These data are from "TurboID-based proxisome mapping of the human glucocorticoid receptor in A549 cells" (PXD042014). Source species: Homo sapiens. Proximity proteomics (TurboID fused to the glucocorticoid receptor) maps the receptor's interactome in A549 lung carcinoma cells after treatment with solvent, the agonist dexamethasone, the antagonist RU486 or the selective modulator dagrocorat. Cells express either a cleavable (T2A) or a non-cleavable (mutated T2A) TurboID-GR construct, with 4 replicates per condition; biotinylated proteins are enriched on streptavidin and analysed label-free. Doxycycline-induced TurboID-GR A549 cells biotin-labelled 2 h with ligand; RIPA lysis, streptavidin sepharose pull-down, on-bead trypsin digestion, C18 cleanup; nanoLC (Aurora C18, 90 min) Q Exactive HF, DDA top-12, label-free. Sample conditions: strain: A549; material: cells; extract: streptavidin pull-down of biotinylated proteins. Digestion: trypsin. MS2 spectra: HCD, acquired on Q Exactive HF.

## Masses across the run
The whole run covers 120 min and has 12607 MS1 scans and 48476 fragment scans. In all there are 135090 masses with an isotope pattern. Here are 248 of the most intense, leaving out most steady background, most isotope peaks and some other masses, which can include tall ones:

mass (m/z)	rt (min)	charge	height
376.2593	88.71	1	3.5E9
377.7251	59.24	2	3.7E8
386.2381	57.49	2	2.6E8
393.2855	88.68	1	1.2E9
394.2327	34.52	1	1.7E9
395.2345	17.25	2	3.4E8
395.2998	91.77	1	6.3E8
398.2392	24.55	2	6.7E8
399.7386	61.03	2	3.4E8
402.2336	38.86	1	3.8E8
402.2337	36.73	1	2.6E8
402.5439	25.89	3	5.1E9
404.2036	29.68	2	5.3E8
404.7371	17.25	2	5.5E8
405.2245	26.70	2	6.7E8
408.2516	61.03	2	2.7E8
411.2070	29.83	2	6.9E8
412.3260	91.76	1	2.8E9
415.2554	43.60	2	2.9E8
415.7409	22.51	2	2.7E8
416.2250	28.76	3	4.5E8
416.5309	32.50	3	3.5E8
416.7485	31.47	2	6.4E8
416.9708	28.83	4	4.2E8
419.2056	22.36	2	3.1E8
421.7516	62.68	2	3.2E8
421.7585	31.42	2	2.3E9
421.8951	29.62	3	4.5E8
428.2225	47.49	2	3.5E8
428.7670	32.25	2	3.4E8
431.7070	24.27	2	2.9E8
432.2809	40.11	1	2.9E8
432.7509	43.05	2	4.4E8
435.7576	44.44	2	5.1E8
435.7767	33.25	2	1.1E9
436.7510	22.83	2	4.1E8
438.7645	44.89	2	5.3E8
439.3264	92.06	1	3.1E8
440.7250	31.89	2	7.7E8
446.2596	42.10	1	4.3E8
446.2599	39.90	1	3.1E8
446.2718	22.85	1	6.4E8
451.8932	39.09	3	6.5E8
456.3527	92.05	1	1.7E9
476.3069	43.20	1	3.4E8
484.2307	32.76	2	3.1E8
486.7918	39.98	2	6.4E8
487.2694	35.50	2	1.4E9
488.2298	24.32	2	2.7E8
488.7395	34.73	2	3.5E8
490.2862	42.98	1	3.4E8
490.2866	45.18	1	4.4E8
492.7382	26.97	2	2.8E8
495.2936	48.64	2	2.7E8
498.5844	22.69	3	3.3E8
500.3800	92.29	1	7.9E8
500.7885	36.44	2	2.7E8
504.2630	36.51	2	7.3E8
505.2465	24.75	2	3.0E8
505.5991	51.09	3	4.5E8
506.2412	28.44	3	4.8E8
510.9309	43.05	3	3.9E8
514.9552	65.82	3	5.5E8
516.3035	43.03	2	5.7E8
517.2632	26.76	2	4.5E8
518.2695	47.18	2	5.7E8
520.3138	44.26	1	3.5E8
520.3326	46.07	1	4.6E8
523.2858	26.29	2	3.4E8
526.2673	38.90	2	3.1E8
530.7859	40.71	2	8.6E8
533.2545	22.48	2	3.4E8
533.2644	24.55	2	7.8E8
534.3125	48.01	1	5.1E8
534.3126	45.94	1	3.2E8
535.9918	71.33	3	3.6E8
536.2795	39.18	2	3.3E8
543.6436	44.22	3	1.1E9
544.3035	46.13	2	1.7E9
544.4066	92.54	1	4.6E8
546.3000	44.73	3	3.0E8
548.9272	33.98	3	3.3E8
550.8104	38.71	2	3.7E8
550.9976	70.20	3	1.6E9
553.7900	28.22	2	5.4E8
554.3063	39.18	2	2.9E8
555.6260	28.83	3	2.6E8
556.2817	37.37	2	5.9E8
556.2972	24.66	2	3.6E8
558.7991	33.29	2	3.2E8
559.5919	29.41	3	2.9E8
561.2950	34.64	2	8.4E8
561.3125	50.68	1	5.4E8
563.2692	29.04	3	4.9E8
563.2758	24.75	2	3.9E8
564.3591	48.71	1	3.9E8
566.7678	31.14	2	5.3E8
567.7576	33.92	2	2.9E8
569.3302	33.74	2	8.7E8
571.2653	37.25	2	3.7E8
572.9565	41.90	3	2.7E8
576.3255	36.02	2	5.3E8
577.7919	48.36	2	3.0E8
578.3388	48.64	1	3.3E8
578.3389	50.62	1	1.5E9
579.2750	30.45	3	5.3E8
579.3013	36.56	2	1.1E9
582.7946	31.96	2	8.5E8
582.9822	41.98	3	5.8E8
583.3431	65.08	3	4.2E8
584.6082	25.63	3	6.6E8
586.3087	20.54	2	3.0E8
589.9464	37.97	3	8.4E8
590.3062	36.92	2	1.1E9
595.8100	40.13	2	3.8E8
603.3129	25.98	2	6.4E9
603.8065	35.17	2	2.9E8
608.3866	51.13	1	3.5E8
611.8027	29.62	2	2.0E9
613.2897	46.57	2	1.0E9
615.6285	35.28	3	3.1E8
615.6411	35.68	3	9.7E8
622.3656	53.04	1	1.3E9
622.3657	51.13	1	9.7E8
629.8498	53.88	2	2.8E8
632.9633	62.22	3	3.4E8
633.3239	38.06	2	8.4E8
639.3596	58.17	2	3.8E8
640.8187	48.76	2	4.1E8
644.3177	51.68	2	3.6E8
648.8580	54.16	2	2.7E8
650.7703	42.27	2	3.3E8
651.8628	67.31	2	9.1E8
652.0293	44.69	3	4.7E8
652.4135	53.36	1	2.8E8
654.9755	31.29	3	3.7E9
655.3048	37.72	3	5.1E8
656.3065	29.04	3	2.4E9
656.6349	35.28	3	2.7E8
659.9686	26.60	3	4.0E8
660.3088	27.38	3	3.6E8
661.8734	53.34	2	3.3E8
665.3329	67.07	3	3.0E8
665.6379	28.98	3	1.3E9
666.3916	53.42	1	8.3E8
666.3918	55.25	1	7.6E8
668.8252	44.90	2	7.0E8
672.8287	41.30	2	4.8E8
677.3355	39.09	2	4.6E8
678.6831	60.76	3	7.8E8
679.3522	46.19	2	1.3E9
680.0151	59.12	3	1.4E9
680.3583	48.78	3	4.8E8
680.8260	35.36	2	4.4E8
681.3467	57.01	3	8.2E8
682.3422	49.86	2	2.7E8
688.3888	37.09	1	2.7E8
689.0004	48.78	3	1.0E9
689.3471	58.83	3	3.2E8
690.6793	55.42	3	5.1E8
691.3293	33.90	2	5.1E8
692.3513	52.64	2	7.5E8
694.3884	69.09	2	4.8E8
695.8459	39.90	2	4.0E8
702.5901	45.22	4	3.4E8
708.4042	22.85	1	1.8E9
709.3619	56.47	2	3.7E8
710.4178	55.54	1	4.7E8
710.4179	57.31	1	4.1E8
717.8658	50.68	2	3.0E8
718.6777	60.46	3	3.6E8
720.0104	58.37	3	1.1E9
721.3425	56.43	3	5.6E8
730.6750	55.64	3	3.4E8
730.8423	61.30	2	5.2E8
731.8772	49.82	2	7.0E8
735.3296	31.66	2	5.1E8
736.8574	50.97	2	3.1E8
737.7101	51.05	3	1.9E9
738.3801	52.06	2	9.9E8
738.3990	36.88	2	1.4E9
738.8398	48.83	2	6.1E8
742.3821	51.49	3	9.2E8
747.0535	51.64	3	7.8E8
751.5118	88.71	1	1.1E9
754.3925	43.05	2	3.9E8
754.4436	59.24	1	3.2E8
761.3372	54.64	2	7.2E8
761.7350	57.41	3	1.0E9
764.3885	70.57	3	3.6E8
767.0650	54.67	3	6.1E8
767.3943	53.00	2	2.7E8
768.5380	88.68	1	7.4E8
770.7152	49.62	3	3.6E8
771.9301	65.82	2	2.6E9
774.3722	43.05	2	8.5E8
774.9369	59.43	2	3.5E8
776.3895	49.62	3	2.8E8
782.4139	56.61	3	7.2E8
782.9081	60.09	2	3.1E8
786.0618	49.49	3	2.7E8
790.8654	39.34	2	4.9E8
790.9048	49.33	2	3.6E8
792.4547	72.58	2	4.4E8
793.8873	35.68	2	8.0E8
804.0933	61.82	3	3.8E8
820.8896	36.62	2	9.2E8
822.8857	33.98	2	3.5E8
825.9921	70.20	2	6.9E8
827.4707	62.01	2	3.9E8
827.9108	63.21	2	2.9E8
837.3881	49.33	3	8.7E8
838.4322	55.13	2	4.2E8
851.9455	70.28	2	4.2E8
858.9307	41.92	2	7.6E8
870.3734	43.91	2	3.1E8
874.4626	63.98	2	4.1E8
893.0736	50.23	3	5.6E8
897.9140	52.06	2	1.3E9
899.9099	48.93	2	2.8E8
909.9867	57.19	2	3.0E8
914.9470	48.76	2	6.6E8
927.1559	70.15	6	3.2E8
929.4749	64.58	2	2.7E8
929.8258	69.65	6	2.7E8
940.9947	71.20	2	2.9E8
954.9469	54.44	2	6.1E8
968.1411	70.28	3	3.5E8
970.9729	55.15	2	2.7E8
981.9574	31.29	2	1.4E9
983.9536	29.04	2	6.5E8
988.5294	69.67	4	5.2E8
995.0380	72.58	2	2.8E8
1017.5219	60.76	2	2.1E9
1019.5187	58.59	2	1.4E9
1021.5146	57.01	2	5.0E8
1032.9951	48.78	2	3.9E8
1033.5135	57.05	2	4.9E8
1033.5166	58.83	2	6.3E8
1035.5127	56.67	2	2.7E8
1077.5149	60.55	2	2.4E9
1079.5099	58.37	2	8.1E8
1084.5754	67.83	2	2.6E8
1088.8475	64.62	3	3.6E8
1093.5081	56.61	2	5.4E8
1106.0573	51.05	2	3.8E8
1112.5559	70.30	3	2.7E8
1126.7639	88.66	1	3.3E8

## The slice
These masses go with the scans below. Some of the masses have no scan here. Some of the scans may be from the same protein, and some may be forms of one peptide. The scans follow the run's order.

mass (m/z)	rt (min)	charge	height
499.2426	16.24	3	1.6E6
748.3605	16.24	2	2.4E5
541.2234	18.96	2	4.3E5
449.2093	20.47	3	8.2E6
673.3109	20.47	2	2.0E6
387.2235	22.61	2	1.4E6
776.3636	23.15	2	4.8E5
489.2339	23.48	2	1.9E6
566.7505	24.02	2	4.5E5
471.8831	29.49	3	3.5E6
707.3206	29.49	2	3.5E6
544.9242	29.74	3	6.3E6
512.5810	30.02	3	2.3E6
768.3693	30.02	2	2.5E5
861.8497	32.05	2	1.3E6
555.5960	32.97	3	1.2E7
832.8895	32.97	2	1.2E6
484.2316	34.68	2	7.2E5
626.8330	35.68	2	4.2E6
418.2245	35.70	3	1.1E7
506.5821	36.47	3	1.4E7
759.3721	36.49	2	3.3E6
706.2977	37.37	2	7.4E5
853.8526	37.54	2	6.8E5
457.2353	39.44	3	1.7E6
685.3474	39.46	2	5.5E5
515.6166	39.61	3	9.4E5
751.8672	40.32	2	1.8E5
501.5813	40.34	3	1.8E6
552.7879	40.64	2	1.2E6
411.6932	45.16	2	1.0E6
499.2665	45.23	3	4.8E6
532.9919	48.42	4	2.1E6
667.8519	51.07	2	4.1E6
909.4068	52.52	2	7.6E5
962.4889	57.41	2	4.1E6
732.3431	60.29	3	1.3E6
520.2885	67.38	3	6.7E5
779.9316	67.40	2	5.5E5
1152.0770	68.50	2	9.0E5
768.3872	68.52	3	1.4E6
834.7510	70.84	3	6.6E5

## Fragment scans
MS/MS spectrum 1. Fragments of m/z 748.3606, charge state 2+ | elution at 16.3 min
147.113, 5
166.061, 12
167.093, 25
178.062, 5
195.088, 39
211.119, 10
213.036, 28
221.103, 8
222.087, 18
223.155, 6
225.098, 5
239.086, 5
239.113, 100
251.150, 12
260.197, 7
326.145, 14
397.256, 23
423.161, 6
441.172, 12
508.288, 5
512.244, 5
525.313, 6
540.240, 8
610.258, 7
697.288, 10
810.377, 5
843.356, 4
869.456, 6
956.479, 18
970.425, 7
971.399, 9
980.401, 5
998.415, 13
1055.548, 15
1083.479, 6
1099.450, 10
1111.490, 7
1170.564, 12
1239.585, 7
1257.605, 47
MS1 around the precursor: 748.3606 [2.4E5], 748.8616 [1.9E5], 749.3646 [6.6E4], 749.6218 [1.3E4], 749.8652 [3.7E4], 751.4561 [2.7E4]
Peptide: THSDVSSEQQHLK 99%
Protein: Glucocorticoid receptor (NR3C1, P04150)
Interpreted peaks: 147.113 = y1; 211.119 = a2; 221.103 = b2-H2O; 223.155 = internal-HL-CO; 225.098 = internal-HS; 239.113 = b2; 251.150 = internal-HL; 260.197 = y2; 326.145 = b3; 397.256 = y3; 423.161 = b4-H2O; 441.172 = b4; 508.288 = y4-NH3; 512.244 = a5; 525.313 = y4; 540.240 = b5; 956.479 = y8; 971.399 = b9; 1055.548 = y9; 1170.564 = y10; 1239.585 = y11-H2O; 1257.605 = y11

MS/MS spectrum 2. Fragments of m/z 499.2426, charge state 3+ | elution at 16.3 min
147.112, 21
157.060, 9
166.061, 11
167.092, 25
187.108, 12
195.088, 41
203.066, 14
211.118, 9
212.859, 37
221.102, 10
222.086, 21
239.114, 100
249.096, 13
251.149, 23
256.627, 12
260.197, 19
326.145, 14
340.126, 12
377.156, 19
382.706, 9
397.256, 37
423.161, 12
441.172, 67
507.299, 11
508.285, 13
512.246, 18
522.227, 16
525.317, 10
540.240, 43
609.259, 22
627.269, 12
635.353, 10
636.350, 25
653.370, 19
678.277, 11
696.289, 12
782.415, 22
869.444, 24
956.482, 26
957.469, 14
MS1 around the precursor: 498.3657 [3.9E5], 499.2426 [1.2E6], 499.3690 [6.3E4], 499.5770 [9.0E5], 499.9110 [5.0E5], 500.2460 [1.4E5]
The same neutral mass as scan 1, in a different charge state and at about the same time. The peaks in common include scan 1's b3, b4, b5, y1, y2, y3, y4 and y8.
Peptide: THSDVSSEQQHLK 99%
Protein: Glucocorticoid receptor (NR3C1, P04150)
Interpreted peaks: 147.112 = y1; 187.108 = internal-VS; 203.066 = internal-SD; 211.118 = a2; 221.102 = b2-H2O; 239.114 = b2; 251.149 = internal-HL; 260.197 = y2; 326.145 = b3; 340.126 = internal-HSD; 382.706 = y6-H2O++; 397.256 = y3; 423.161 = b4-H2O; 441.172 = b4; 507.299 = y4-H2O; 508.285 = y4-NH3; 512.246 = a5; 522.227 = b5-H2O; 525.317 = y4; 540.240 = b5; 609.259 = b6-H2O; 627.269 = b6; 636.350 = y5-NH3; 653.370 = y5; 696.289 = b7-H2O; 782.415 = y6; 869.444 = y7; 956.482 = y8

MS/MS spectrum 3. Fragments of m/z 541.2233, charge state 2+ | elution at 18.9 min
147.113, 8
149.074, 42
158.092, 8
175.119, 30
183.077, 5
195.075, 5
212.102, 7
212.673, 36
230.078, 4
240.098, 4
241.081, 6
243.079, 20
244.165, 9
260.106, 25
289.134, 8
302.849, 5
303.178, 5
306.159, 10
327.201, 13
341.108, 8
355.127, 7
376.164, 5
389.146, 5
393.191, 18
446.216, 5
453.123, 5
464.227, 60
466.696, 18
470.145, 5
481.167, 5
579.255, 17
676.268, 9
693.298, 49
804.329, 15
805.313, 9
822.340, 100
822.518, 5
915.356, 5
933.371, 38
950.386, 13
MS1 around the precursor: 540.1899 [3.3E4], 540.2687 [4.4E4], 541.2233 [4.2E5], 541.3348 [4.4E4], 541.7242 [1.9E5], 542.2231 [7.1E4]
Peptide: MQENDASMR 99%
Protein: Cytochrome b-c1 complex subunit 1, mitochondrial (UQCRC1, P31930)
Interpreted peaks: 158.092 = y1-NH3; 175.119 = y1; 230.078 = internal-ND; 243.079 = b2-NH3; 260.106 = b2; 289.134 = y2-NH3; 306.159 = y2; 376.164 = y3-NH3; 389.146 = b3; 393.191 = y3; 446.216 = y4-H2O; 464.227 = y4; 466.696 = y8-H2O++; 579.255 = y5; 676.268 = y6-NH3; 693.298 = y6; 804.329 = y7-H2O; 805.313 = y7-NH3; 822.340 = y7; 933.371 = y8-NH3

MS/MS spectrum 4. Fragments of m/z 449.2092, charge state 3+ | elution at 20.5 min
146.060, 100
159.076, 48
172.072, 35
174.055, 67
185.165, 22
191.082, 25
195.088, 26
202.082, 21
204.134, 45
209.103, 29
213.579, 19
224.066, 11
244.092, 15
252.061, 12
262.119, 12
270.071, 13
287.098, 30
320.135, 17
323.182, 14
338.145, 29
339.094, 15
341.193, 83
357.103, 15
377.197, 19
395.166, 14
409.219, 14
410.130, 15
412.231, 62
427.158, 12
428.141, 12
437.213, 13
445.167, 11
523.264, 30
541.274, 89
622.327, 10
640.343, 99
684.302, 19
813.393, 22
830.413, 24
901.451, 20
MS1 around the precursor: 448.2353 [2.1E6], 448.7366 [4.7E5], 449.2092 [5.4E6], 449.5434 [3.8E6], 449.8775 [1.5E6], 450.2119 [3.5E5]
Peptide: ASNGDAW[Trp->Kynurenin]VEAHGK 90%
Protein: Stress-70 protein, mitochondrial (HSPA9, P38646)
Interpreted peaks: 159.076 = b2; 172.072 = internal-NG; 195.088 = internal-HG; 202.082 = internal-SN; 204.134 = y2; 209.103 = internal-AH; 244.092 = internal-GDA; 262.119 = internal-AW[Trp->Kynurenin]; 287.098 = internal-NGD; 320.135 = internal-EAH-H2O; 323.182 = y3-H2O; 338.145 = internal-EAH; 341.193 = y3; 395.166 = internal-EAHG; 412.231 = y4; 427.158 = b5-H2O; 428.141 = b5-NH3; 437.213 = internal-VEAH; 445.167 = b5; 523.264 = y5-H2O; 541.274 = y5; 622.327 = y6-H2O; 640.343 = y6; 813.393 = y7-NH3; 830.413 = y7; 901.451 = y8

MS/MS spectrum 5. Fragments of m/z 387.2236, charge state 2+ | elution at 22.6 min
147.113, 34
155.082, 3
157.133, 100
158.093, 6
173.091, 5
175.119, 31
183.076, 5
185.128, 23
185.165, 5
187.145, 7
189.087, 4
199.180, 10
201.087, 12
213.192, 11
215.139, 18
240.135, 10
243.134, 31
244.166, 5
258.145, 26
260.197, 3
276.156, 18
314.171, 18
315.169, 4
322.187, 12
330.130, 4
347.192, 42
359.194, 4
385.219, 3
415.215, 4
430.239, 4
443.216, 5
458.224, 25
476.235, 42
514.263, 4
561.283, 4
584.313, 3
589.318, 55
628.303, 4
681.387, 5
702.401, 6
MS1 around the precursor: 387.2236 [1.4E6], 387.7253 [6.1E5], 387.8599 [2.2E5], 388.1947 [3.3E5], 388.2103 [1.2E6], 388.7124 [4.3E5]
Peptide: ALIEAEK 98%
Protein: Erlin-2 (ERLIN2, O94905) (or a close relative)
Interpreted peaks: 147.113 = y1; 157.133 = a2; 173.091 = internal-EA-CO; 183.076 = internal-EA-H2O; 185.128 = b2; 201.087 = internal-EA; 215.139 = internal-IE-CO; 243.134 = internal-IE; 258.145 = y2-H2O; 276.156 = y2; 314.171 = internal-IEA; 330.130 = internal-EAE; 347.192 = y3; 443.216 = internal-IEAE; 458.224 = y4-H2O; 476.235 = y4; 589.318 = y5; 702.401 = y6

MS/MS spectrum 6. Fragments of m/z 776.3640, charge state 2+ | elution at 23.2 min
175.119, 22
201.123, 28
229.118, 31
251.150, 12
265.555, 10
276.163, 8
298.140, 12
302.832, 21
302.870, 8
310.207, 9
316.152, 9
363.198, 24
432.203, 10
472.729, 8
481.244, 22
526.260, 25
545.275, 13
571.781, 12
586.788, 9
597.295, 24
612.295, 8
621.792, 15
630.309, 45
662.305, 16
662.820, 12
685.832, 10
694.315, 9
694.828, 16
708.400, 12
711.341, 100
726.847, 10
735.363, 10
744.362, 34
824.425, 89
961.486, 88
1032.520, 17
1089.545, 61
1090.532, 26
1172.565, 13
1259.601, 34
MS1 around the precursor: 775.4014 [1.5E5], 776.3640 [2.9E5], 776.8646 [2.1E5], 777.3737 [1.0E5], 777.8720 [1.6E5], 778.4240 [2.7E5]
Peptide: VESM[Oxidation]GAHLNAYSTR 99%
Protein: Cytochrome b-c1 complex subunit 1, mitochondrial (UQCRC1, P31930)
Interpreted peaks: 175.119 = y1; 201.123 = a2; 229.118 = b2; 251.150 = internal-HL; 276.163 = y2; 298.140 = b3-H2O; 316.152 = b3; 363.198 = y3; 472.729 = y8-NH3++; 481.244 = y8++; 526.260 = y4; 545.275 = y10++; 597.295 = y5; 630.309 = y12-CH4SO++; 662.305 = y12++; 694.315 = y6-NH3; 711.341 = y6; 744.362 = p-CH4SO++; 824.425 = y7; 961.486 = y8; 1032.520 = y9; 1089.545 = y10

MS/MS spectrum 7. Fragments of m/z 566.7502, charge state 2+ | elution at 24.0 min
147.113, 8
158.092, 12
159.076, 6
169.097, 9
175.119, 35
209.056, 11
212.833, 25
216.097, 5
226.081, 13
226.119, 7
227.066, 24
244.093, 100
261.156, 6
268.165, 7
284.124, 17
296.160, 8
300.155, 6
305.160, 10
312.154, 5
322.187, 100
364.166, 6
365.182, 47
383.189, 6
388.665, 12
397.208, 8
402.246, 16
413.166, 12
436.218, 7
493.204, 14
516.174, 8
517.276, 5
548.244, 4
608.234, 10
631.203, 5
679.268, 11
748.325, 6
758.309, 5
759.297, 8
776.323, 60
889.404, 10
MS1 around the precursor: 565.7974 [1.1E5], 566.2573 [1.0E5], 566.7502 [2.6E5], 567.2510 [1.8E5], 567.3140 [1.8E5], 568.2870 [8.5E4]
Peptide: DQLPADECNK 99%
Protein: Stress-70 protein, mitochondrial (HSPA9, P38646)
Interpreted peaks: 147.113 = y1; 169.097 = internal-PA; 216.097 = a2; 226.081 = b2-H2O; 227.066 = b2-NH3; 244.093 = b2; 261.156 = y2; 284.124 = internal-PAD; 364.166 = y3; 388.665 = y7++; 397.208 = internal-LPAD; 413.166 = internal-PADE; 436.218 = b4-H2O; 493.204 = y4; 516.174 = internal-PADEC; 608.234 = y5; 679.268 = y6; 758.309 = y7-H2O; 759.297 = y7-NH3; 776.323 = y7; 889.404 = y8

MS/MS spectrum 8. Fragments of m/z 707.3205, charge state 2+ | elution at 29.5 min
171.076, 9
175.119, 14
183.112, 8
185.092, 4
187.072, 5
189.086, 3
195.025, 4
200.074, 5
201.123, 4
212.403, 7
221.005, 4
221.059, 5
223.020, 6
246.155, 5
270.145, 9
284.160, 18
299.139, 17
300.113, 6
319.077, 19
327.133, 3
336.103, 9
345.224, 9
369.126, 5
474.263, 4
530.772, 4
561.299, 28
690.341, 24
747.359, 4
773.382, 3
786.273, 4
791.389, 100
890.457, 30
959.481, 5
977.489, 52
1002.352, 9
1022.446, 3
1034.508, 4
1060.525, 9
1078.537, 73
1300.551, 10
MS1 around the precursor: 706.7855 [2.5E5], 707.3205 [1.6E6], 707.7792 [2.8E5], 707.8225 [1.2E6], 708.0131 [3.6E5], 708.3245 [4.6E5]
Peptide: LC[Cysteinyl]TSVTESEVAR 90%
Protein: Mitochondrial-processing peptidase subunit beta (PMPCB, O75439)
Interpreted peaks: 171.076 = internal-TS-H2O; 175.119 = y1; 183.112 = internal-VT-H2O; 189.086 = internal-TS; 201.123 = internal-VT; 246.155 = y2; 336.103 = b2; 345.224 = y3; 474.263 = y4; 530.772 = y10-H2O++; 561.299 = y5; 690.341 = y6; 773.382 = y7-H2O; 791.389 = y7; 890.457 = y8; 959.481 = y9-H2O; 977.489 = y9; 1060.525 = y10-H2O; 1078.537 = y10; 1300.551 = y11

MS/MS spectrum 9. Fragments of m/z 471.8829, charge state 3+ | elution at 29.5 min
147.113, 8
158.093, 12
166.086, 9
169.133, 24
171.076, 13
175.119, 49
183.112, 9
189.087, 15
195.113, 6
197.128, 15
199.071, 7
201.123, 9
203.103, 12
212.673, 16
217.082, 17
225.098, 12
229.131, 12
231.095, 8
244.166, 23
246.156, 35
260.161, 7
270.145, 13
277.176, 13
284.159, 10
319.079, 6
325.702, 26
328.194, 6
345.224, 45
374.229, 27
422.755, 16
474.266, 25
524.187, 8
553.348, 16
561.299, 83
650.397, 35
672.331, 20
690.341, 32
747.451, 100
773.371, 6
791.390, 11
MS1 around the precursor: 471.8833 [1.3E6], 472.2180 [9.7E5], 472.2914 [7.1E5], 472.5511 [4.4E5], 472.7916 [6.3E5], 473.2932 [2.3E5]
Same neutral mass as scan 8, at another charge and at about the same time. The peaks in common include scan 8's y1, y2, y3, y4, y5, y6 and y7.
Peptide: LC[Cysteinyl]TSVTESEVAR 85%
Protein: Mitochondrial-processing peptidase subunit beta (PMPCB, O75439)
Interpreted peaks: 158.093 = y1-NH3; 171.076 = internal-TS-H2O; 175.119 = y1; 183.112 = internal-VT-H2O; 189.087 = internal-TS; 199.071 = internal-ES-H2O; 201.123 = internal-VT; 203.103 = internal-TE-CO; 217.082 = internal-ES; 229.131 = y2-NH3; 231.095 = internal-TE; 246.156 = y2; 328.194 = y3-NH3; 345.224 = y3; 474.266 = y4; 524.187 = b4; 561.299 = y5; 672.331 = y6-H2O; 690.341 = y6; 773.371 = y7-H2O; 791.390 = y7

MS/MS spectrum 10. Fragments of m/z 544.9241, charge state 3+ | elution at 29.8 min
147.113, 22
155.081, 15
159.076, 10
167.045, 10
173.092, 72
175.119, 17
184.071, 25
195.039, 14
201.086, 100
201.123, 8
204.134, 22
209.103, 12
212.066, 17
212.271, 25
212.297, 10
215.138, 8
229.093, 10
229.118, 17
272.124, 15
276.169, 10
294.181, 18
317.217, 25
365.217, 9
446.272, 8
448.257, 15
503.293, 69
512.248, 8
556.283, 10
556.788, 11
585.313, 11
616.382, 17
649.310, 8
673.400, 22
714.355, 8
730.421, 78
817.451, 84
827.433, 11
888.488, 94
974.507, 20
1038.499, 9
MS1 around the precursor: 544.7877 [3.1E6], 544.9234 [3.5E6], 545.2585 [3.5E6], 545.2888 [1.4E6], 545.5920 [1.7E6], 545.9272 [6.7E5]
Peptide: NNGTAHFLEHM[Oxidation]AFK 90%
Protein: Mitochondrial-processing peptidase subunit beta (PMPCB, O75439)
Interpreted peaks: 147.113 = y1; 212.066 = b2-NH3; 229.093 = b2; 276.169 = y2-H2O; 294.181 = y2; 365.217 = y3; 448.257 = y4-CH4SO; 512.248 = y4; 585.313 = y5-CH4SO; 649.310 = y5; 714.355 = y6-CH4SO; 827.433 = y7-CH4SO; 974.507 = y8-CH4SO; 1038.499 = y8
Further peaks fit a co-eluting peptide: AEASGGLGGLTR/2 at m/z 544.79, with 175.119 = y1; 201.086 = b2; 272.124 = b3; 446.272 = y4; 503.293 = y5; 673.400 = y7; 730.421 = y8; 817.451 = y9; 888.488 = y10

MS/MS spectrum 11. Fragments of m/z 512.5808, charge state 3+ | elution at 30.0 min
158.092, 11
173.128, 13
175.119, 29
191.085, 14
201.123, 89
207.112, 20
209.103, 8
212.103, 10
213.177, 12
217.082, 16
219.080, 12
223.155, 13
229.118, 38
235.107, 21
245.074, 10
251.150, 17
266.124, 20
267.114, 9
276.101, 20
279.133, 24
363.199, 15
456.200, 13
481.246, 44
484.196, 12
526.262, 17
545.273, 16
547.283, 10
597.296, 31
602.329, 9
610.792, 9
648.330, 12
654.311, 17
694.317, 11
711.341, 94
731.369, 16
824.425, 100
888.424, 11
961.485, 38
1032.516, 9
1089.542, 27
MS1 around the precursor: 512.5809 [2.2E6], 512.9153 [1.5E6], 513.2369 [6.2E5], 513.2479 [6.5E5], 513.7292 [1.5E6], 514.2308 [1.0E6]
Relative to scan 6, the neutral mass is about 15.99 Da lighter. The peaks in common include that scan's y5, y6, y7, y8, y8++, y9, y10 and y10++. Shifted by that mass, divided by the ion's charge: that scan's y12++ to 654.311.
Peptide: VESMGAHLNAYSTR 99%
Protein: Cytochrome b-c1 complex subunit 1, mitochondrial (UQCRC1, P31930)
Interpreted peaks: 158.092 = y1-NH3; 175.119 = y1; 191.085 = internal-SM-CO; 201.123 = a2; 207.112 = internal-AY-CO; 209.103 = internal-AH; 217.082 = internal-ES; 219.080 = internal-SM; 223.155 = internal-HL-CO; 229.118 = b2; 235.107 = internal-AY; 251.150 = internal-HL; 266.124 = internal-GAH; 276.101 = internal-SMG; 363.199 = y3; 481.246 = y8++; 526.262 = y4; 545.273 = y10++; 597.296 = y5; 610.792 = y11++; 654.311 = y12++; 694.317 = y6-NH3; 711.341 = y6; 824.425 = y7; 961.485 = y8; 1032.516 = y9; 1089.542 = y10

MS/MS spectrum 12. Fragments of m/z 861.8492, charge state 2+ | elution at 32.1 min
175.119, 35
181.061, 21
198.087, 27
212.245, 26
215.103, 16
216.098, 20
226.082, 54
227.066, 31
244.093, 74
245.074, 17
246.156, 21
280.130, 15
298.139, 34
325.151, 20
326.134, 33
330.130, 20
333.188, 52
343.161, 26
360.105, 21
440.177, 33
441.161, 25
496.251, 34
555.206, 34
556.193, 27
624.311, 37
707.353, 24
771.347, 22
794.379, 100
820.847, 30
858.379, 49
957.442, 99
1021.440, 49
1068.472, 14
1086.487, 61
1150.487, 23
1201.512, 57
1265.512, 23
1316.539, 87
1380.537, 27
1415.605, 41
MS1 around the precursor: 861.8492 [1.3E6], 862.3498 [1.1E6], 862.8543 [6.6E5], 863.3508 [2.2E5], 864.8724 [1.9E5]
Peptide: QDVDDEYSM[Oxidation]QYSAR 99%
Protein: SWI/SNF-related matrix-associated actin-dependent regulator of chromatin subfamily A member 2 (SMARCA2, P51531)
Interpreted peaks: 175.119 = y1; 215.103 = internal-DV; 216.098 = a2; 226.082 = b2-H2O; 227.066 = b2-NH3; 244.093 = b2; 246.156 = y2; 325.151 = b3-H2O; 326.134 = b3-NH3; 330.130 = internal-DVD; 333.188 = y3; 343.161 = b3; 360.105 = internal-DDE; 440.177 = b4-H2O; 441.161 = b4-NH3; 496.251 = y4; 555.206 = b5-H2O; 556.193 = b5-NH3; 624.311 = y5; 771.347 = y6; 794.379 = y7-CH4SO; 858.379 = y7; 957.442 = y8-CH4SO; 1021.440 = y8; 1086.487 = y9-CH4SO; 1150.487 = y9; 1201.512 = y10-CH4SO; 1265.512 = y10; 1316.539 = y11-CH4SO; 1380.537 = y11; 1415.605 = y12-CH4SO

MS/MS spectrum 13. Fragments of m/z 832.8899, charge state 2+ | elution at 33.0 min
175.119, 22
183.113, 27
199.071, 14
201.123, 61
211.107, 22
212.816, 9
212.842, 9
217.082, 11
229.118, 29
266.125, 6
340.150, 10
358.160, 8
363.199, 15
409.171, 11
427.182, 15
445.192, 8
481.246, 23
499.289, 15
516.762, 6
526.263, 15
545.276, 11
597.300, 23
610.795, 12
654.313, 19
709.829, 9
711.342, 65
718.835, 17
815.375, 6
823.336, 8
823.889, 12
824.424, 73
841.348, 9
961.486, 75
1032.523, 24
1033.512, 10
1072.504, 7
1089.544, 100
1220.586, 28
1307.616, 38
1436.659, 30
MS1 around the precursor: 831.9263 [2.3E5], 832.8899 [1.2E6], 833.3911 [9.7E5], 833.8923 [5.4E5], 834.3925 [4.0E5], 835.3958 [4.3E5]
Compared with scan 11, the neutral mass is about 129.04 Da heavier. Shared peaks include that scan's y7, y8, y8++, y9, y10, y10++, y11++ and y12++. Shifted by that mass: that scan's b2 to 358.160 (b3 here).
Peptide: EVESMGAHLNAYSTR 99%
Protein: Cytochrome b-c1 complex subunit 1, mitochondrial (UQCRC1, P31930)
Interpreted peaks: 175.119 = y1; 199.071 = internal-ES-H2O; 201.123 = a2; 211.107 = b2-H2O; 217.082 = internal-ES; 229.118 = b2; 266.125 = internal-GAH; 340.150 = b3-H2O; 358.160 = b3; 363.199 = y3; 427.182 = b4-H2O; 445.192 = b4; 481.246 = y8++; 516.762 = y9++; 526.263 = y4; 545.276 = y10++; 597.300 = y5; 610.795 = y11++; 654.313 = y12++; 709.829 = y13-H2O++; 711.342 = y6; 718.835 = y13++; 823.336 = b8-H2O; 823.889 = p-H2O++; 824.424 = y7; 841.348 = b8; 961.486 = y8; 1032.523 = y9; 1089.544 = y10; 1220.586 = y11; 1307.616 = y12; 1436.659 = y13

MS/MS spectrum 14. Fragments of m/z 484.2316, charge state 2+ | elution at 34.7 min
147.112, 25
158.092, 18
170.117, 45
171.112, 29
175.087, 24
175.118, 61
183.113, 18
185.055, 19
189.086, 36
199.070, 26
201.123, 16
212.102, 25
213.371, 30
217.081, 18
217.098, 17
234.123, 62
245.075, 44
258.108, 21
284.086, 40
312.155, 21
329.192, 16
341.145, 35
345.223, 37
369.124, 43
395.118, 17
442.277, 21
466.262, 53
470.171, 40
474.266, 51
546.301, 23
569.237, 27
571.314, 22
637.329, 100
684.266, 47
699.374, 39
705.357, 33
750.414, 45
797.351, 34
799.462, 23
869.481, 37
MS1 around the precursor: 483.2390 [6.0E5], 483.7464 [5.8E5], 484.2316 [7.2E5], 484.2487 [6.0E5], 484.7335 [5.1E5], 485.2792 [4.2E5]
Peptide: GLLDVTC[Cysteinyl]K 90%
Protein: S-phase kinase-associated protein 1 (SKP1, P63208)
Interpreted peaks: 147.112 = y1; 171.112 = b2; 369.124 = y2; 470.171 = y3; 569.237 = y4; 684.266 = y5; 797.351 = y6

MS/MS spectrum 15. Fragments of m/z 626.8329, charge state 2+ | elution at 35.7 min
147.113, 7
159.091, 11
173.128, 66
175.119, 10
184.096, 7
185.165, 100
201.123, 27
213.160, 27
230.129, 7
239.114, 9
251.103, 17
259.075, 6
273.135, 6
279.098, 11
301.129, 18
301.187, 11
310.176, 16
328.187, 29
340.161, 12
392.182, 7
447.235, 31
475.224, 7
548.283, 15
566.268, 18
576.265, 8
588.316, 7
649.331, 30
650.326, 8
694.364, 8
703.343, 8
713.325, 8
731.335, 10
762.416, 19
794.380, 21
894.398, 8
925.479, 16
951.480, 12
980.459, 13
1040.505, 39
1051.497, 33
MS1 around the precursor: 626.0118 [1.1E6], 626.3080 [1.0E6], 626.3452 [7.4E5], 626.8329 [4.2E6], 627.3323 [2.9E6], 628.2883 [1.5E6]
Peptide: LVDYITTHYK 99%
Protein: Mitochondrial-processing peptidase subunit beta (PMPCB, O75439)
Interpreted peaks: 147.113 = y1; 185.165 = a2; 213.160 = b2; 239.114 = internal-TH; 251.103 = internal-DY-CO; 273.135 = internal-HY-CO; 279.098 = internal-DY; 301.129 = internal-HY; 310.176 = y2; 328.187 = b3; 340.161 = internal-TTH; 392.182 = internal-DYI; 447.235 = y3; 548.283 = y4; 649.331 = y5; 762.416 = y6; 925.479 = y7; 1040.505 = y8

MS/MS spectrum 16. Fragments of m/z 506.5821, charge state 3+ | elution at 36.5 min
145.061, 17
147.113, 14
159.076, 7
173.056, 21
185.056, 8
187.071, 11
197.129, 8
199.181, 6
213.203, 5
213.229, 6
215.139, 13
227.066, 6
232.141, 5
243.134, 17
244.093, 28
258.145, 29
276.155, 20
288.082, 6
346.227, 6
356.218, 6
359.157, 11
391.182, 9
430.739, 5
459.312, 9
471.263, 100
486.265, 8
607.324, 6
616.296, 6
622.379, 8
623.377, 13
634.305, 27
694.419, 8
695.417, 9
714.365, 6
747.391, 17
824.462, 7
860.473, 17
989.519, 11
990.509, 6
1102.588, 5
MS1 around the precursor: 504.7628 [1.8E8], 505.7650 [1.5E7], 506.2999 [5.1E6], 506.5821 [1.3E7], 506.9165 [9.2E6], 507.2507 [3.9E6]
Peptide: GDDQLELIKDDEK 99%
Protein: Heterogeneous nuclear ribonucleoproteins C1/C2 (HNRNPC, P07910) (or a close relative)
Interpreted peaks: 145.061 = a2; 147.113 = y1; 173.056 = b2; 215.139 = internal-LE-CO; 243.134 = internal-LE; 244.093 = internal-DQ; 258.145 = y2-H2O; 276.155 = y2; 288.082 = b3; 356.218 = internal-LEL; 359.157 = internal-KDD; 391.182 = y3; 430.739 = y7++; 607.324 = y10-NH3++; 616.296 = y5-H2O; 634.305 = y5; 747.391 = y6; 860.473 = y7; 989.519 = y8; 1102.588 = y9

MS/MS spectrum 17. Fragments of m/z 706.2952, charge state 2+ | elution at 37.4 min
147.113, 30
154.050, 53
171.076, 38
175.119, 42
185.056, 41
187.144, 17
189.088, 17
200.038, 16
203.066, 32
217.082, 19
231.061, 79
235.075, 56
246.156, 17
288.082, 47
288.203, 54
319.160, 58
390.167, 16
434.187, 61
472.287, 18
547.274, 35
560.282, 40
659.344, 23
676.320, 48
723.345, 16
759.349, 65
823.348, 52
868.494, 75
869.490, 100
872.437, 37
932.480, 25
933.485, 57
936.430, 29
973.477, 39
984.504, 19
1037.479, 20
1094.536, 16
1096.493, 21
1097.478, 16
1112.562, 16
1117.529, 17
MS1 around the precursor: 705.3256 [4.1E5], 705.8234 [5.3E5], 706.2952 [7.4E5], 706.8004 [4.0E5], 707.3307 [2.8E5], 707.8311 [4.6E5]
Peptide: DDGSTLM[Oxidation]EIDGDK 90%
Protein: Actin-like protein 6A (ACTL6A, O96019)
Interpreted peaks: 147.113 = y1; 203.066 = a2; 231.061 = b2; 288.082 = b3; 319.160 = y3; 390.167 = internal-LM[Oxidation]E; 434.187 = y4; 547.274 = y5; 676.320 = y6; 759.349 = y7-CH4SO; 823.348 = y7; 872.437 = y8-CH4SO; 936.430 = y8; 973.477 = y9-CH4SO; 1037.479 = y9; 1117.529 = y11-CH4SO

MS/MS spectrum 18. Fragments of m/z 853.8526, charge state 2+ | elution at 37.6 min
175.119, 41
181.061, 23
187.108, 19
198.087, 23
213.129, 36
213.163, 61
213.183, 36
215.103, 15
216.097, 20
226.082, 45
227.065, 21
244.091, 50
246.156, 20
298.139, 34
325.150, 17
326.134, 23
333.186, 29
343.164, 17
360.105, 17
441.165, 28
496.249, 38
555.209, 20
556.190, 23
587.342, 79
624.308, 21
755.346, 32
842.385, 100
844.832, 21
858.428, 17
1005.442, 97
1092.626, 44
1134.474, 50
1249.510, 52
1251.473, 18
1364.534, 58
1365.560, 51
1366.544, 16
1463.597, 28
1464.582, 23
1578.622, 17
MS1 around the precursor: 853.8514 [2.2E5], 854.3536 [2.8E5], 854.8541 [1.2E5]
Relative to scan 12, the neutral mass is about 15.99 Da lighter. Shared peaks include that scan's b2, b3, y1, y2, y3, y4 and y5. Shifted by that mass: scan 12's y6 to 755.346, y7 to 842.385, y8 to 1005.442, y9 to 1134.474, y10 to 1249.510.
Peptide: QDVDDEYSMQYSAR 99%
Protein: SWI/SNF-related matrix-associated actin-dependent regulator of chromatin subfamily A member 2 (SMARCA2, P51531)
Interpreted peaks: 175.119 = y1; 187.108 = internal-DV-CO; 215.103 = internal-DV; 216.097 = a2; 226.082 = b2-H2O; 227.065 = b2-NH3; 244.091 = b2; 246.156 = y2; 325.150 = b3-H2O; 326.134 = b3-NH3; 333.186 = y3; 343.164 = b3; 360.105 = internal-DDE; 441.165 = b4-NH3; 496.249 = y4; 555.209 = b5-H2O; 556.190 = b5-NH3; 624.308 = y5; 755.346 = y6; 842.385 = y7; 844.832 = p-H2O++; 1005.442 = y8; 1134.474 = y9; 1249.510 = y10; 1364.534 = y11; 1463.597 = y12; 1578.622 = y13

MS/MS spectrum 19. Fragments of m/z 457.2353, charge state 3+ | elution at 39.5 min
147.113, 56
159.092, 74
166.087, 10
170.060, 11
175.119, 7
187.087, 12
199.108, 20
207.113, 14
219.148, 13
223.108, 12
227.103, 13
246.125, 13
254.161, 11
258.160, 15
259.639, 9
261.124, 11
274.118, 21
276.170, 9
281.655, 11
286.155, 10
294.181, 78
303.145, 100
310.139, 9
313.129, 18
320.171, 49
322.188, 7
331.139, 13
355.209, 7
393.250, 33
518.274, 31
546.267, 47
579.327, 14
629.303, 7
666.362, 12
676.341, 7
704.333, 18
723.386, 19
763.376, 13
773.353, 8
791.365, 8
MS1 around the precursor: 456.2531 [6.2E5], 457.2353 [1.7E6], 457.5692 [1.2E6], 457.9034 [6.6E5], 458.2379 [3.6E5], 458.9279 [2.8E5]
Peptide: YRPETGSWVFK 99%
Protein: Nuclear pore complex protein Nup98-Nup96 (NUP98, P52948)
Interpreted peaks: 147.113 = y1; 159.092 = imm W; 199.108 = internal-PE-CO; 227.103 = internal-PE; 246.125 = internal-SW-CO; 254.161 = internal-RP; 258.160 = internal-WV-CO; 274.118 = internal-SW; 276.170 = y2-H2O; 281.655 = y4-NH3++; 286.155 = internal-WV; 294.181 = y2; 303.145 = b2-NH3; 313.129 = internal-GSW-H2O; 320.171 = b2; 331.139 = internal-GSW; 393.250 = y3; 518.274 = a4; 546.267 = b4; 579.327 = y4; 629.303 = b5-H2O; 666.362 = y5; 676.341 = a6; 704.333 = b6; 723.386 = y6; 763.376 = a7; 773.353 = b7-H2O; 791.365 = b7

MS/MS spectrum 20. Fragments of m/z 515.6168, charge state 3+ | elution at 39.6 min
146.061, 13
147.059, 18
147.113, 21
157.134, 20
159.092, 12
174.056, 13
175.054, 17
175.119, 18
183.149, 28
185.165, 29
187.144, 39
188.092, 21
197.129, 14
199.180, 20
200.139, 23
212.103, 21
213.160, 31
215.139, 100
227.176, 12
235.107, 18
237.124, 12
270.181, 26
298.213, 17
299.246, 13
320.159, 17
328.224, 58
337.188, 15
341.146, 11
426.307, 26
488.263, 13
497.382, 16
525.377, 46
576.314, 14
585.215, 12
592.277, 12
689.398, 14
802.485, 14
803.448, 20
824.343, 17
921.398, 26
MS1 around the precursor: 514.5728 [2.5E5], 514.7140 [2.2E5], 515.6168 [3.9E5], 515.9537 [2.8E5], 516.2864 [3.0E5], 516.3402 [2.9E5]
Peptide: KVVVVVPNEEDW[Trp->Kynurenin]K 90%
Protein: Heterogeneous nuclear ribonucleoprotein U-like protein 2 (HNRNPUL2, Q1KMD3)
Interpreted peaks: 147.113 = y1; 159.092 = imm W; 298.213 = internal-VVV; 299.246 = a3; 320.159 = y2-NH3; 337.188 = y2; 341.146 = internal-PNE; 426.307 = b4; 497.382 = a5; 525.377 = b5; 585.215 = internal-PNEED; 824.343 = y6; 921.398 = y7

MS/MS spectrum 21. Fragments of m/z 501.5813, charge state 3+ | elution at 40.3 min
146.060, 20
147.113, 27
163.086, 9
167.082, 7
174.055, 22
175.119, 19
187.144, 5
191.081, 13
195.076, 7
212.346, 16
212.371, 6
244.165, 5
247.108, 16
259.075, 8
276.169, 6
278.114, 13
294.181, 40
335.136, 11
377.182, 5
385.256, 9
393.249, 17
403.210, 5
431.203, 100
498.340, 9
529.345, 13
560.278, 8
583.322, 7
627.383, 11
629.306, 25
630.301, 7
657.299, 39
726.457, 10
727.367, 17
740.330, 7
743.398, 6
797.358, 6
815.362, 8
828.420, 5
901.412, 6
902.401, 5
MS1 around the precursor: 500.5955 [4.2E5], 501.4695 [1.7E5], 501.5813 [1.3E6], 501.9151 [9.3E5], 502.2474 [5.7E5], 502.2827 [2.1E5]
Against scan 19, this peptide measures about 133.04 Da heavier. Recurring here: scan 19's y1, y2 and y3.
Peptide: EYRPETGSW[Trp->Kynurenin]VFK 90%
Protein: Nuclear pore complex protein Nup98-Nup96 (NUP98, P52948)
Interpreted peaks: 147.113 = y1; 276.169 = y2-H2O; 278.114 = internal-SW[Trp->Kynurenin]; 294.181 = y2; 335.136 = internal-GSW[Trp->Kynurenin]; 377.182 = internal-SW[Trp->Kynurenin]V; 393.249 = y3; 431.203 = b3-H2O; 583.322 = y4; 657.299 = b5-H2O; 815.362 = b7-H2O; 828.420 = y7; 902.401 = b8-H2O

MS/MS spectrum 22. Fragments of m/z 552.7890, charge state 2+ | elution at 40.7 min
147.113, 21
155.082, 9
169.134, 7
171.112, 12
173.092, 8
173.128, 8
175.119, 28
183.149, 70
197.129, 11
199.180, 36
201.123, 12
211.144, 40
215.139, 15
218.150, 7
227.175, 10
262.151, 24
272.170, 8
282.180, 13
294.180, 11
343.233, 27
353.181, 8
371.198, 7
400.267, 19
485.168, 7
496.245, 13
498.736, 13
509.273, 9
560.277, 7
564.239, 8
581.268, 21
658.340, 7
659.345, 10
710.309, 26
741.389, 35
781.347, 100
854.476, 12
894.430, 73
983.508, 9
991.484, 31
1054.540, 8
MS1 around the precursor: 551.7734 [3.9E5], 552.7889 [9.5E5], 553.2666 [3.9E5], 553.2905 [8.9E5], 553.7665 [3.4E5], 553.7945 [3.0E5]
Peptide: IPLAEW[Trp->Kynurenin]ESR 90%
Protein: Cytochrome b-c1 complex subunit 1, mitochondrial (UQCRC1, P31930)
Interpreted peaks: 175.119 = y1; 183.149 = a2; 211.144 = b2; 262.151 = y2; 282.180 = internal-PLA; 496.245 = y8++; 564.239 = y4-NH3; 581.268 = y4; 710.309 = y5; 781.347 = y6; 894.430 = y7; 991.484 = y8

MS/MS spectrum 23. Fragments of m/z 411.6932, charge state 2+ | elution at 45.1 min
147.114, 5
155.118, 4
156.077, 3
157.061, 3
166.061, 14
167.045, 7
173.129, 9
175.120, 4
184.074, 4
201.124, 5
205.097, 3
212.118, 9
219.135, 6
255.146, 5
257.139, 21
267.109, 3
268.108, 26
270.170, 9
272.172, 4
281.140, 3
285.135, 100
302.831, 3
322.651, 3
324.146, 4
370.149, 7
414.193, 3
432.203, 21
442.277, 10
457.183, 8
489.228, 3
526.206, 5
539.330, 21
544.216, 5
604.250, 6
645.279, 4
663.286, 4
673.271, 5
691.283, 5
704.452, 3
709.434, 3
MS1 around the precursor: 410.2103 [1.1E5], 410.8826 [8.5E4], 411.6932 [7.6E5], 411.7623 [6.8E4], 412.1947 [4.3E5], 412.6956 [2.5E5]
Peptide: FHFGDSL 95%
Protein: Mitochondrial-processing peptidase subunit beta (PMPCB, O75439)
Interpreted peaks: 201.124 = y2-H2O; 205.097 = internal-FG; 219.135 = y2; 257.139 = a2; 285.135 = b2; 414.193 = b3-H2O; 432.203 = b3; 457.183 = internal-HFGD; 489.228 = b4; 604.250 = b5; 663.286 = a6; 673.271 = b6-H2O; 691.283 = b6

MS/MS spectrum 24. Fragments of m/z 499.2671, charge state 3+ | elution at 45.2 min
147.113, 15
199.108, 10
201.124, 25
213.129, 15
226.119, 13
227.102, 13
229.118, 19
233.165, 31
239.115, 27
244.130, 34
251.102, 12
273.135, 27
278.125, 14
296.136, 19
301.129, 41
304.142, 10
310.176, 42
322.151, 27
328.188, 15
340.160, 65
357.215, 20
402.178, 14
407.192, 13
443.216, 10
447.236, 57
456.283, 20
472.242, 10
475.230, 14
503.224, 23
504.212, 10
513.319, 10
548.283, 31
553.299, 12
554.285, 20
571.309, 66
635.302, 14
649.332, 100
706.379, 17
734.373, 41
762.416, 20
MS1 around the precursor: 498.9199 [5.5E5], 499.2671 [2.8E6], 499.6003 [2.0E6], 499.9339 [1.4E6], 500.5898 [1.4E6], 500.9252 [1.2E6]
Relative to scan 15, the neutral mass is about 243.13 Da heavier. The peaks in common include that scan's y1, y2, y3, y4, y5 and y6. Moved by the same mass: scan 15's b2 to 456.283 (b4 here), b3 to 571.309 (b5 here).
Peptide: KDLVDYITTHYK 99%
Protein: Mitochondrial-processing peptidase subunit beta (PMPCB, O75439)
Interpreted peaks: 147.113 = y1; 201.124 = internal-DL-CO; 226.119 = b2-H2O; 227.102 = b2-NH3; 229.118 = internal-DL; 239.115 = internal-TH; 244.130 = b2; 273.135 = internal-HY-CO; 301.129 = internal-HY; 310.176 = y2; 322.151 = internal-TTH-H2O; 328.188 = internal-DLV; 340.160 = internal-TTH; 357.215 = b3; 402.178 = internal-THY; 443.216 = internal-DLVD; 447.236 = y3; 456.283 = b4; 503.224 = internal-TTHY; 548.283 = y4; 553.299 = b5-H2O; 554.285 = b5-NH3; 571.309 = b5; 649.332 = y5; 706.379 = a6; 734.373 = b6; 762.416 = y6

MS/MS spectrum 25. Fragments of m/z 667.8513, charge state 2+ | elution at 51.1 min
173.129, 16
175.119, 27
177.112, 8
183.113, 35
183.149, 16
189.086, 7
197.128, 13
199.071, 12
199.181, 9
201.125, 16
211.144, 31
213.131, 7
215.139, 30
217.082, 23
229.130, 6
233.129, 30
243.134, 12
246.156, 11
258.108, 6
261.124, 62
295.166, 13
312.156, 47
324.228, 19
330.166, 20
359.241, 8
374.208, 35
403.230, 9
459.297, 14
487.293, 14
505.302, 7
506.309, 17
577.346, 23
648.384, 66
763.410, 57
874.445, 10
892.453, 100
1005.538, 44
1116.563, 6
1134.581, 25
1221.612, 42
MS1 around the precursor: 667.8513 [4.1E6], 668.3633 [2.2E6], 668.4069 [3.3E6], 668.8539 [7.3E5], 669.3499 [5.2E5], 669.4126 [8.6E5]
Peptide: ISEIEDAAFLAR 99%
Protein: Erlin-2 (ERLIN2, O94905) (or a close relative)
Interpreted peaks: 173.129 = a2; 175.119 = y1; 183.113 = b2-H2O; 189.086 = internal-SE-CO; 199.071 = internal-SE-H2O; 201.125 = b2; 215.139 = internal-EI-CO; 217.082 = internal-SE; 229.130 = y2-NH3; 243.134 = internal-EI; 246.156 = y2; 258.108 = internal-DAA; 312.156 = b3-H2O; 330.166 = b3; 359.241 = y3; 506.309 = y4; 577.346 = y5; 648.384 = y6; 763.410 = y7; 874.445 = y8-H2O; 892.453 = y8; 1005.538 = y9; 1116.563 = y10-H2O; 1134.581 = y10; 1221.612 = y11

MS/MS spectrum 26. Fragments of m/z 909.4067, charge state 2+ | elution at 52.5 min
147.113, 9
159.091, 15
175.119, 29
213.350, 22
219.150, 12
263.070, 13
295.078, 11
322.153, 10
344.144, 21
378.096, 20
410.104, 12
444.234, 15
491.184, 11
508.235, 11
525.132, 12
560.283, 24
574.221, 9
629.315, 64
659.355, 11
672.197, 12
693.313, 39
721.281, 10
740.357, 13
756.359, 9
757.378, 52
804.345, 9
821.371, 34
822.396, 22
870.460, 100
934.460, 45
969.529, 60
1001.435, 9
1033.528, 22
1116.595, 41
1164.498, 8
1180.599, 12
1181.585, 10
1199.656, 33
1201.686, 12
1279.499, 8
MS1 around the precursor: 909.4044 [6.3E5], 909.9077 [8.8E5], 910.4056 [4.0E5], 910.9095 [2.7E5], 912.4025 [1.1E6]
Peptide: IDDMM[Dioxidation]FVLQGQWM[Oxidation]R 70%; IDDM[Dioxidation]MFVLQGQWM[Oxidation]R 20%
Positional isomers that this scan does not fully resolve.
Protein: Cytochrome b-c1 complex subunit 1, mitochondrial (UQCRC1, P31930)
Interpreted peaks, assuming the first: 159.091 = imm W; 175.119 = y1; 322.153 = y2; 344.144 = b3; 410.104 = internal-DMM[Dioxidation]; 444.234 = y3-CH4SO; 508.235 = y3; 525.132 = internal-DDMM[Dioxidation]; 629.315 = y5-CH4SO; 693.313 = y5; 757.378 = y6-CH4SO; 804.345 = y6-NH3; 821.371 = y6; 870.460 = y7-CH4SO; 934.460 = y7; 969.529 = y8-CH4SO; 1033.528 = y8; 1116.595 = y9-CH4SO; 1164.498 = b10-H2O; 1180.599 = y9

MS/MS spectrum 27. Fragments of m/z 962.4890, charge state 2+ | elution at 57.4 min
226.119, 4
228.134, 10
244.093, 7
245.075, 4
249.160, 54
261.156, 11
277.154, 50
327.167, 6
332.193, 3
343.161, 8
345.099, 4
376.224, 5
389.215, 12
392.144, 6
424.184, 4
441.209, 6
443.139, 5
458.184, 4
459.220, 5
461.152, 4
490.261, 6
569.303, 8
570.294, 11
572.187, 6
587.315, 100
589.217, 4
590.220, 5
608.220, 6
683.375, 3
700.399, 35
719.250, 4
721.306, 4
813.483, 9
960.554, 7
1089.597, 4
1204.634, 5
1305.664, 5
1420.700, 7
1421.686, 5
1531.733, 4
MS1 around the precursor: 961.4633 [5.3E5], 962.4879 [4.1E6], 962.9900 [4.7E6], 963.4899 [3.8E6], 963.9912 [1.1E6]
Peptide: YLVQDTDEFILPTGANK 99%
Protein: Mitochondrial import inner membrane translocase subunit Tim23 (TIMM23, O14925) (or a close relative)
Interpreted peaks: 228.134 = internal-VQ; 244.093 = internal-QD; 245.075 = internal-DE; 249.160 = a2; 261.156 = y2; 277.154 = b2; 327.167 = internal-PTGA; 332.193 = y3; 343.161 = internal-VQD; 376.224 = b3; 389.215 = y4; 392.144 = internal-DEF; 441.209 = internal-PTGAN; 461.152 = internal-DTDE; 490.261 = y5; 569.303 = y6-H2O; 570.294 = y6-NH3; 587.315 = y6; 683.375 = y7-NH3; 700.399 = y7; 813.483 = y8; 960.554 = y9; 1089.597 = y10; 1204.634 = y11; 1305.664 = y12; 1420.700 = y13; 1531.733 = y14-NH3

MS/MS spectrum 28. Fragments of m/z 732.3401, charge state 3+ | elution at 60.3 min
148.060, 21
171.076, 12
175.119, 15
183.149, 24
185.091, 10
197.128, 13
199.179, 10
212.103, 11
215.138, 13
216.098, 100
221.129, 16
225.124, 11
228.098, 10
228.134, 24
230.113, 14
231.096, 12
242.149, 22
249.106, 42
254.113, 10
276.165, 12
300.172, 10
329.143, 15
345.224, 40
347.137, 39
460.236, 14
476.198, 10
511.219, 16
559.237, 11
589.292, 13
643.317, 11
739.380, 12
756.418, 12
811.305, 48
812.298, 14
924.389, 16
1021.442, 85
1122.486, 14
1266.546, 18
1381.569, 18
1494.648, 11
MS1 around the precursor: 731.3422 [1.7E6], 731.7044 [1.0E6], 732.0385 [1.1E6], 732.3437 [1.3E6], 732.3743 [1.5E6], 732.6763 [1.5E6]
Peptide: TNMLLQLDGSTPIC[Cysteinyl]EDIGR 90%
Protein: Mitochondrial-processing peptidase subunit beta (PMPCB, O75439)
Interpreted peaks: 175.119 = y1; 216.098 = b2; 242.149 = internal-LQ; 345.224 = y3; 347.137 = b3; 511.219 = y8++; 589.292 = y5; 811.305 = y6; 924.389 = y7; 1021.442 = y8; 1122.486 = y9; 1266.546 = y11; 1381.569 = y12; 1494.648 = y13

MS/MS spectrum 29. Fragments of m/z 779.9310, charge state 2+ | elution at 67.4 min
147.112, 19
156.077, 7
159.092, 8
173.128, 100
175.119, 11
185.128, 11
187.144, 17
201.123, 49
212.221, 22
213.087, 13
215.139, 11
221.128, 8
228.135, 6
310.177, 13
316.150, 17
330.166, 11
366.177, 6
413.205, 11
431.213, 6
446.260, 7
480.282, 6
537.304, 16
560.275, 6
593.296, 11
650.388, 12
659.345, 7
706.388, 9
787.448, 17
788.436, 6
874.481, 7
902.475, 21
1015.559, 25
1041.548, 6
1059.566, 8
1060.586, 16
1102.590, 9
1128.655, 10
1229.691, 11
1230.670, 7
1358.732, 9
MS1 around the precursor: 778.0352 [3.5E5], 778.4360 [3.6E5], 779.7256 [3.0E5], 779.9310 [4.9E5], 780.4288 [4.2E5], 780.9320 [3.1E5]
Peptide: SLETLLDHLGGLYK 99%
Protein: Mediator of RNA polymerase II transcription subunit 23 (MED23, Q9ULK4)
Interpreted peaks: 147.112 = y1; 173.128 = a2; 187.144 = internal-TL-CO; 201.123 = b2; 215.139 = internal-TL; 228.135 = internal-LGG; 310.177 = y2; 330.166 = b3; 366.177 = internal-LDH; 413.205 = b4-H2O; 431.213 = b4; 480.282 = y4; 537.304 = y5; 650.388 = y6; 787.448 = y7; 902.475 = y8; 1015.559 = y9; 1229.691 = y11; 1358.732 = y12

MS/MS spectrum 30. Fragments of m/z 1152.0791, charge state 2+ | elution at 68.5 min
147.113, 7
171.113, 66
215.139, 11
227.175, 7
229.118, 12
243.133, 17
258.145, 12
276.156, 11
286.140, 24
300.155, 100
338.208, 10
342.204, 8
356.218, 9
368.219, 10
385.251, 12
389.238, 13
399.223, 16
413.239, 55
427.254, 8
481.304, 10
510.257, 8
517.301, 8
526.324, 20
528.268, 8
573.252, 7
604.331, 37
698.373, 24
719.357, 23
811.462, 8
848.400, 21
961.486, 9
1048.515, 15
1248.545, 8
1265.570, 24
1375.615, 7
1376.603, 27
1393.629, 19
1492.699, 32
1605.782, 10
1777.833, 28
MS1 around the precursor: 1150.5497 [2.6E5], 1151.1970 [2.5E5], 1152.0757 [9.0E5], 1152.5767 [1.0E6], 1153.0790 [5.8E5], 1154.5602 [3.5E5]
Peptide: AVELLGDIVQNCSLEDSQIEK 99%
Protein: Cytochrome b-c1 complex subunit 1, mitochondrial (UQCRC1, P31930)
Interpreted peaks: 147.113 = y1; 171.113 = b2; 215.139 = internal-EL-CO; 227.175 = internal-LL; 229.118 = internal-VE; 243.133 = internal-EL; 258.145 = y2-H2O; 276.156 = y2; 286.140 = internal-LGD; 300.155 = b3; 338.208 = internal-ELL-H2O; 342.204 = internal-VEL; 356.218 = internal-ELL; 389.238 = y3; 399.223 = internal-LLGD; 413.239 = b4; 517.301 = y4; 526.324 = b5; 604.331 = y5; 698.373 = b7; 719.357 = y6; 811.462 = b8; 848.400 = y7; 961.486 = y8; 1048.515 = y9; 1248.545 = y11-NH3; 1265.570 = y11; 1375.615 = y12-H2O; 1376.603 = y12-NH3; 1393.629 = y12; 1492.699 = y13; 1605.782 = y14; 1777.833 = y16

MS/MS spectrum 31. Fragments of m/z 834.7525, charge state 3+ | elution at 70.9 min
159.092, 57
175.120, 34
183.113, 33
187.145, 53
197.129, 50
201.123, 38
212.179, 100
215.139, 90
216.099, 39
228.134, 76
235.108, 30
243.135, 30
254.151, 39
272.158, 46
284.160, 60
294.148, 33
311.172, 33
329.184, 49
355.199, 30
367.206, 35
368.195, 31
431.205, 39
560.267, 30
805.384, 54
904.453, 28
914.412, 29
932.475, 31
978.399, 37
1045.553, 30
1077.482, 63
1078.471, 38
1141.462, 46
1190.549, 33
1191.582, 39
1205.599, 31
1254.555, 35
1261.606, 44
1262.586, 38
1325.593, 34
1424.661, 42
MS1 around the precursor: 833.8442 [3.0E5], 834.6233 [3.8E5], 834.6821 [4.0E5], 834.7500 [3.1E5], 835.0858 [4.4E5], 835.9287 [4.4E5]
Peptide: GGLTGLTLTSLYALYNNW[Trp->Kynurenin]EHM[Oxidation]K 35%
Protein: Mitochondrial import inner membrane translocase subunit Tim23 (TIMM23, O14925), if the peptide is right
Interpreted peaks: 159.092 = imm W; 228.134 = b3; 254.151 = internal-GLT-H2O; 272.158 = internal-GLT; 294.148 = y2; 311.172 = b4-H2O; 329.184 = b4; 367.206 = y3-CH4SO; 368.195 = b5-H2O; 431.205 = y3; 914.412 = y7-CH4SO; 978.399 = y7; 1141.462 = y8; 1254.555 = y9; 1325.593 = y10; 1424.661 = y11-CH4SO

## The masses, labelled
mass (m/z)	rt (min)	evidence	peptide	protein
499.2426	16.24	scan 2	THSDVSSEQQHLK	NR3C1
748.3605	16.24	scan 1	THSDVSSEQQHLK	NR3C1
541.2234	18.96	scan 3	MQENDASMR	UQCRC1
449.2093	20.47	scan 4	ASNGDAW[Trp->Kynurenin]VEAHGK	HSPA9
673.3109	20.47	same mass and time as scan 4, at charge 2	ASNGDAW[Trp->Kynurenin]VEAHGK	HSPA9
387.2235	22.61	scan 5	ALIEAEK	ERLIN2 (or a close relative)
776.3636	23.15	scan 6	VESM[Oxidation]GAHLNAYSTR	UQCRC1
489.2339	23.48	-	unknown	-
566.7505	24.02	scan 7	DQLPADECNK	HSPA9
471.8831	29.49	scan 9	LC[Cysteinyl]TSVTESEVAR	PMPCB
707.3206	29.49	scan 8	LC[Cysteinyl]TSVTESEVAR	PMPCB
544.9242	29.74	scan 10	NNGTAHFLEHM[Oxidation]AFK	PMPCB
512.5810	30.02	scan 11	VESMGAHLNAYSTR	UQCRC1
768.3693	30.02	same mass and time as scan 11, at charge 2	VESMGAHLNAYSTR	UQCRC1
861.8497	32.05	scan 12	QDVDDEYSM[Oxidation]QYSAR	SMARCA2
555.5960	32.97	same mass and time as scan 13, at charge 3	EVESMGAHLNAYSTR	UQCRC1
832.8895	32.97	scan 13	EVESMGAHLNAYSTR	UQCRC1
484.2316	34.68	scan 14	GLLDVTC[Cysteinyl]K	SKP1
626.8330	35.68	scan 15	LVDYITTHYK	PMPCB
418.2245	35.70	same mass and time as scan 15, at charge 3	LVDYITTHYK	PMPCB
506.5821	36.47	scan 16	GDDQLELIKDDEK	HNRNPC (or a close relative)
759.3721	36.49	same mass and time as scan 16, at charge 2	GDDQLELIKDDEK	HNRNPC (or a close relative)
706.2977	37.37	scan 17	DDGSTLM[Oxidation]EIDGDK	ACTL6A
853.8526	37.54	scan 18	QDVDDEYSMQYSAR	SMARCA2
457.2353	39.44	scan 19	YRPETGSWVFK	NUP98
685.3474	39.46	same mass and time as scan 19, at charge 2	YRPETGSWVFK	NUP98
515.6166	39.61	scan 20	KVVVVVPNEEDW[Trp->Kynurenin]K	HNRNPUL2
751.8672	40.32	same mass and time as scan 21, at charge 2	EYRPETGSW[Trp->Kynurenin]VFK	NUP98
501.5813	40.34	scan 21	EYRPETGSW[Trp->Kynurenin]VFK	NUP98
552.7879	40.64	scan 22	IPLAEW[Trp->Kynurenin]ESR	UQCRC1
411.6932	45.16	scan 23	FHFGDSL	PMPCB
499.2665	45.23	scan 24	KDLVDYITTHYK	PMPCB
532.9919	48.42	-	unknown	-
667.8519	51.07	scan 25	ISEIEDAAFLAR	ERLIN2 (or a close relative)
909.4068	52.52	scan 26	IDDMM[Dioxidation]FVLQGQWM[Oxidation]R (site uncertain)	UQCRC1
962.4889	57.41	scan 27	YLVQDTDEFILPTGANK	TIMM23 (or a close relative)
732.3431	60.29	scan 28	TNMLLQLDGSTPIC[Cysteinyl]EDIGR	PMPCB
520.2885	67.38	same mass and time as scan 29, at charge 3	SLETLLDHLGGLYK	MED23
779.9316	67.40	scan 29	SLETLLDHLGGLYK	MED23
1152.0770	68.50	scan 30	AVELLGDIVQNCSLEDSQIEK	UQCRC1
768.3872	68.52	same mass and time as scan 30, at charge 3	AVELLGDIVQNCSLEDSQIEK	UQCRC1
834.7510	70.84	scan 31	GGLTGLTLTSLYALYNNW[Trp->Kynurenin]EHM[Oxidation]K (only a guess)	TIMM23, if the peptide is right

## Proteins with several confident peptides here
- Scans 3, 6, 11, 13, 22, 26 and 30: 6 peptides of Cytochrome b-c1 complex subunit 1, mitochondrial (UQCRC1, P31930). These scans cover residues 112-126, 143-163, 172-180, 365-378 and 424-432 of its 480 residues.
- Scans 4 and 7: 2 peptides of Stress-70 protein, mitochondrial (HSPA9, P38646). These scans cover residues 147-159 and 601-610 of its 679 residues.
- Scans 5 and 25: 2 peptides of Erlin-2 (ERLIN2, O94905). These scans cover residues 214-220 and 242-253 of its 339 residues. Each could also come from a close relative.
- Scans 8, 9, 10, 15, 23, 24 and 28: 6 peptides of Mitochondrial-processing peptidase subunit beta (PMPCB, O75439). These scans cover residues 96-109, 224-235, 258-264, 388-399 and 406-424 of its 489 residues.
- Scans 19 and 21: 2 peptides of Nuclear pore complex protein Nup98-Nup96 (NUP98, P52948). These scans cover residues 865-876 of its 1817 residues.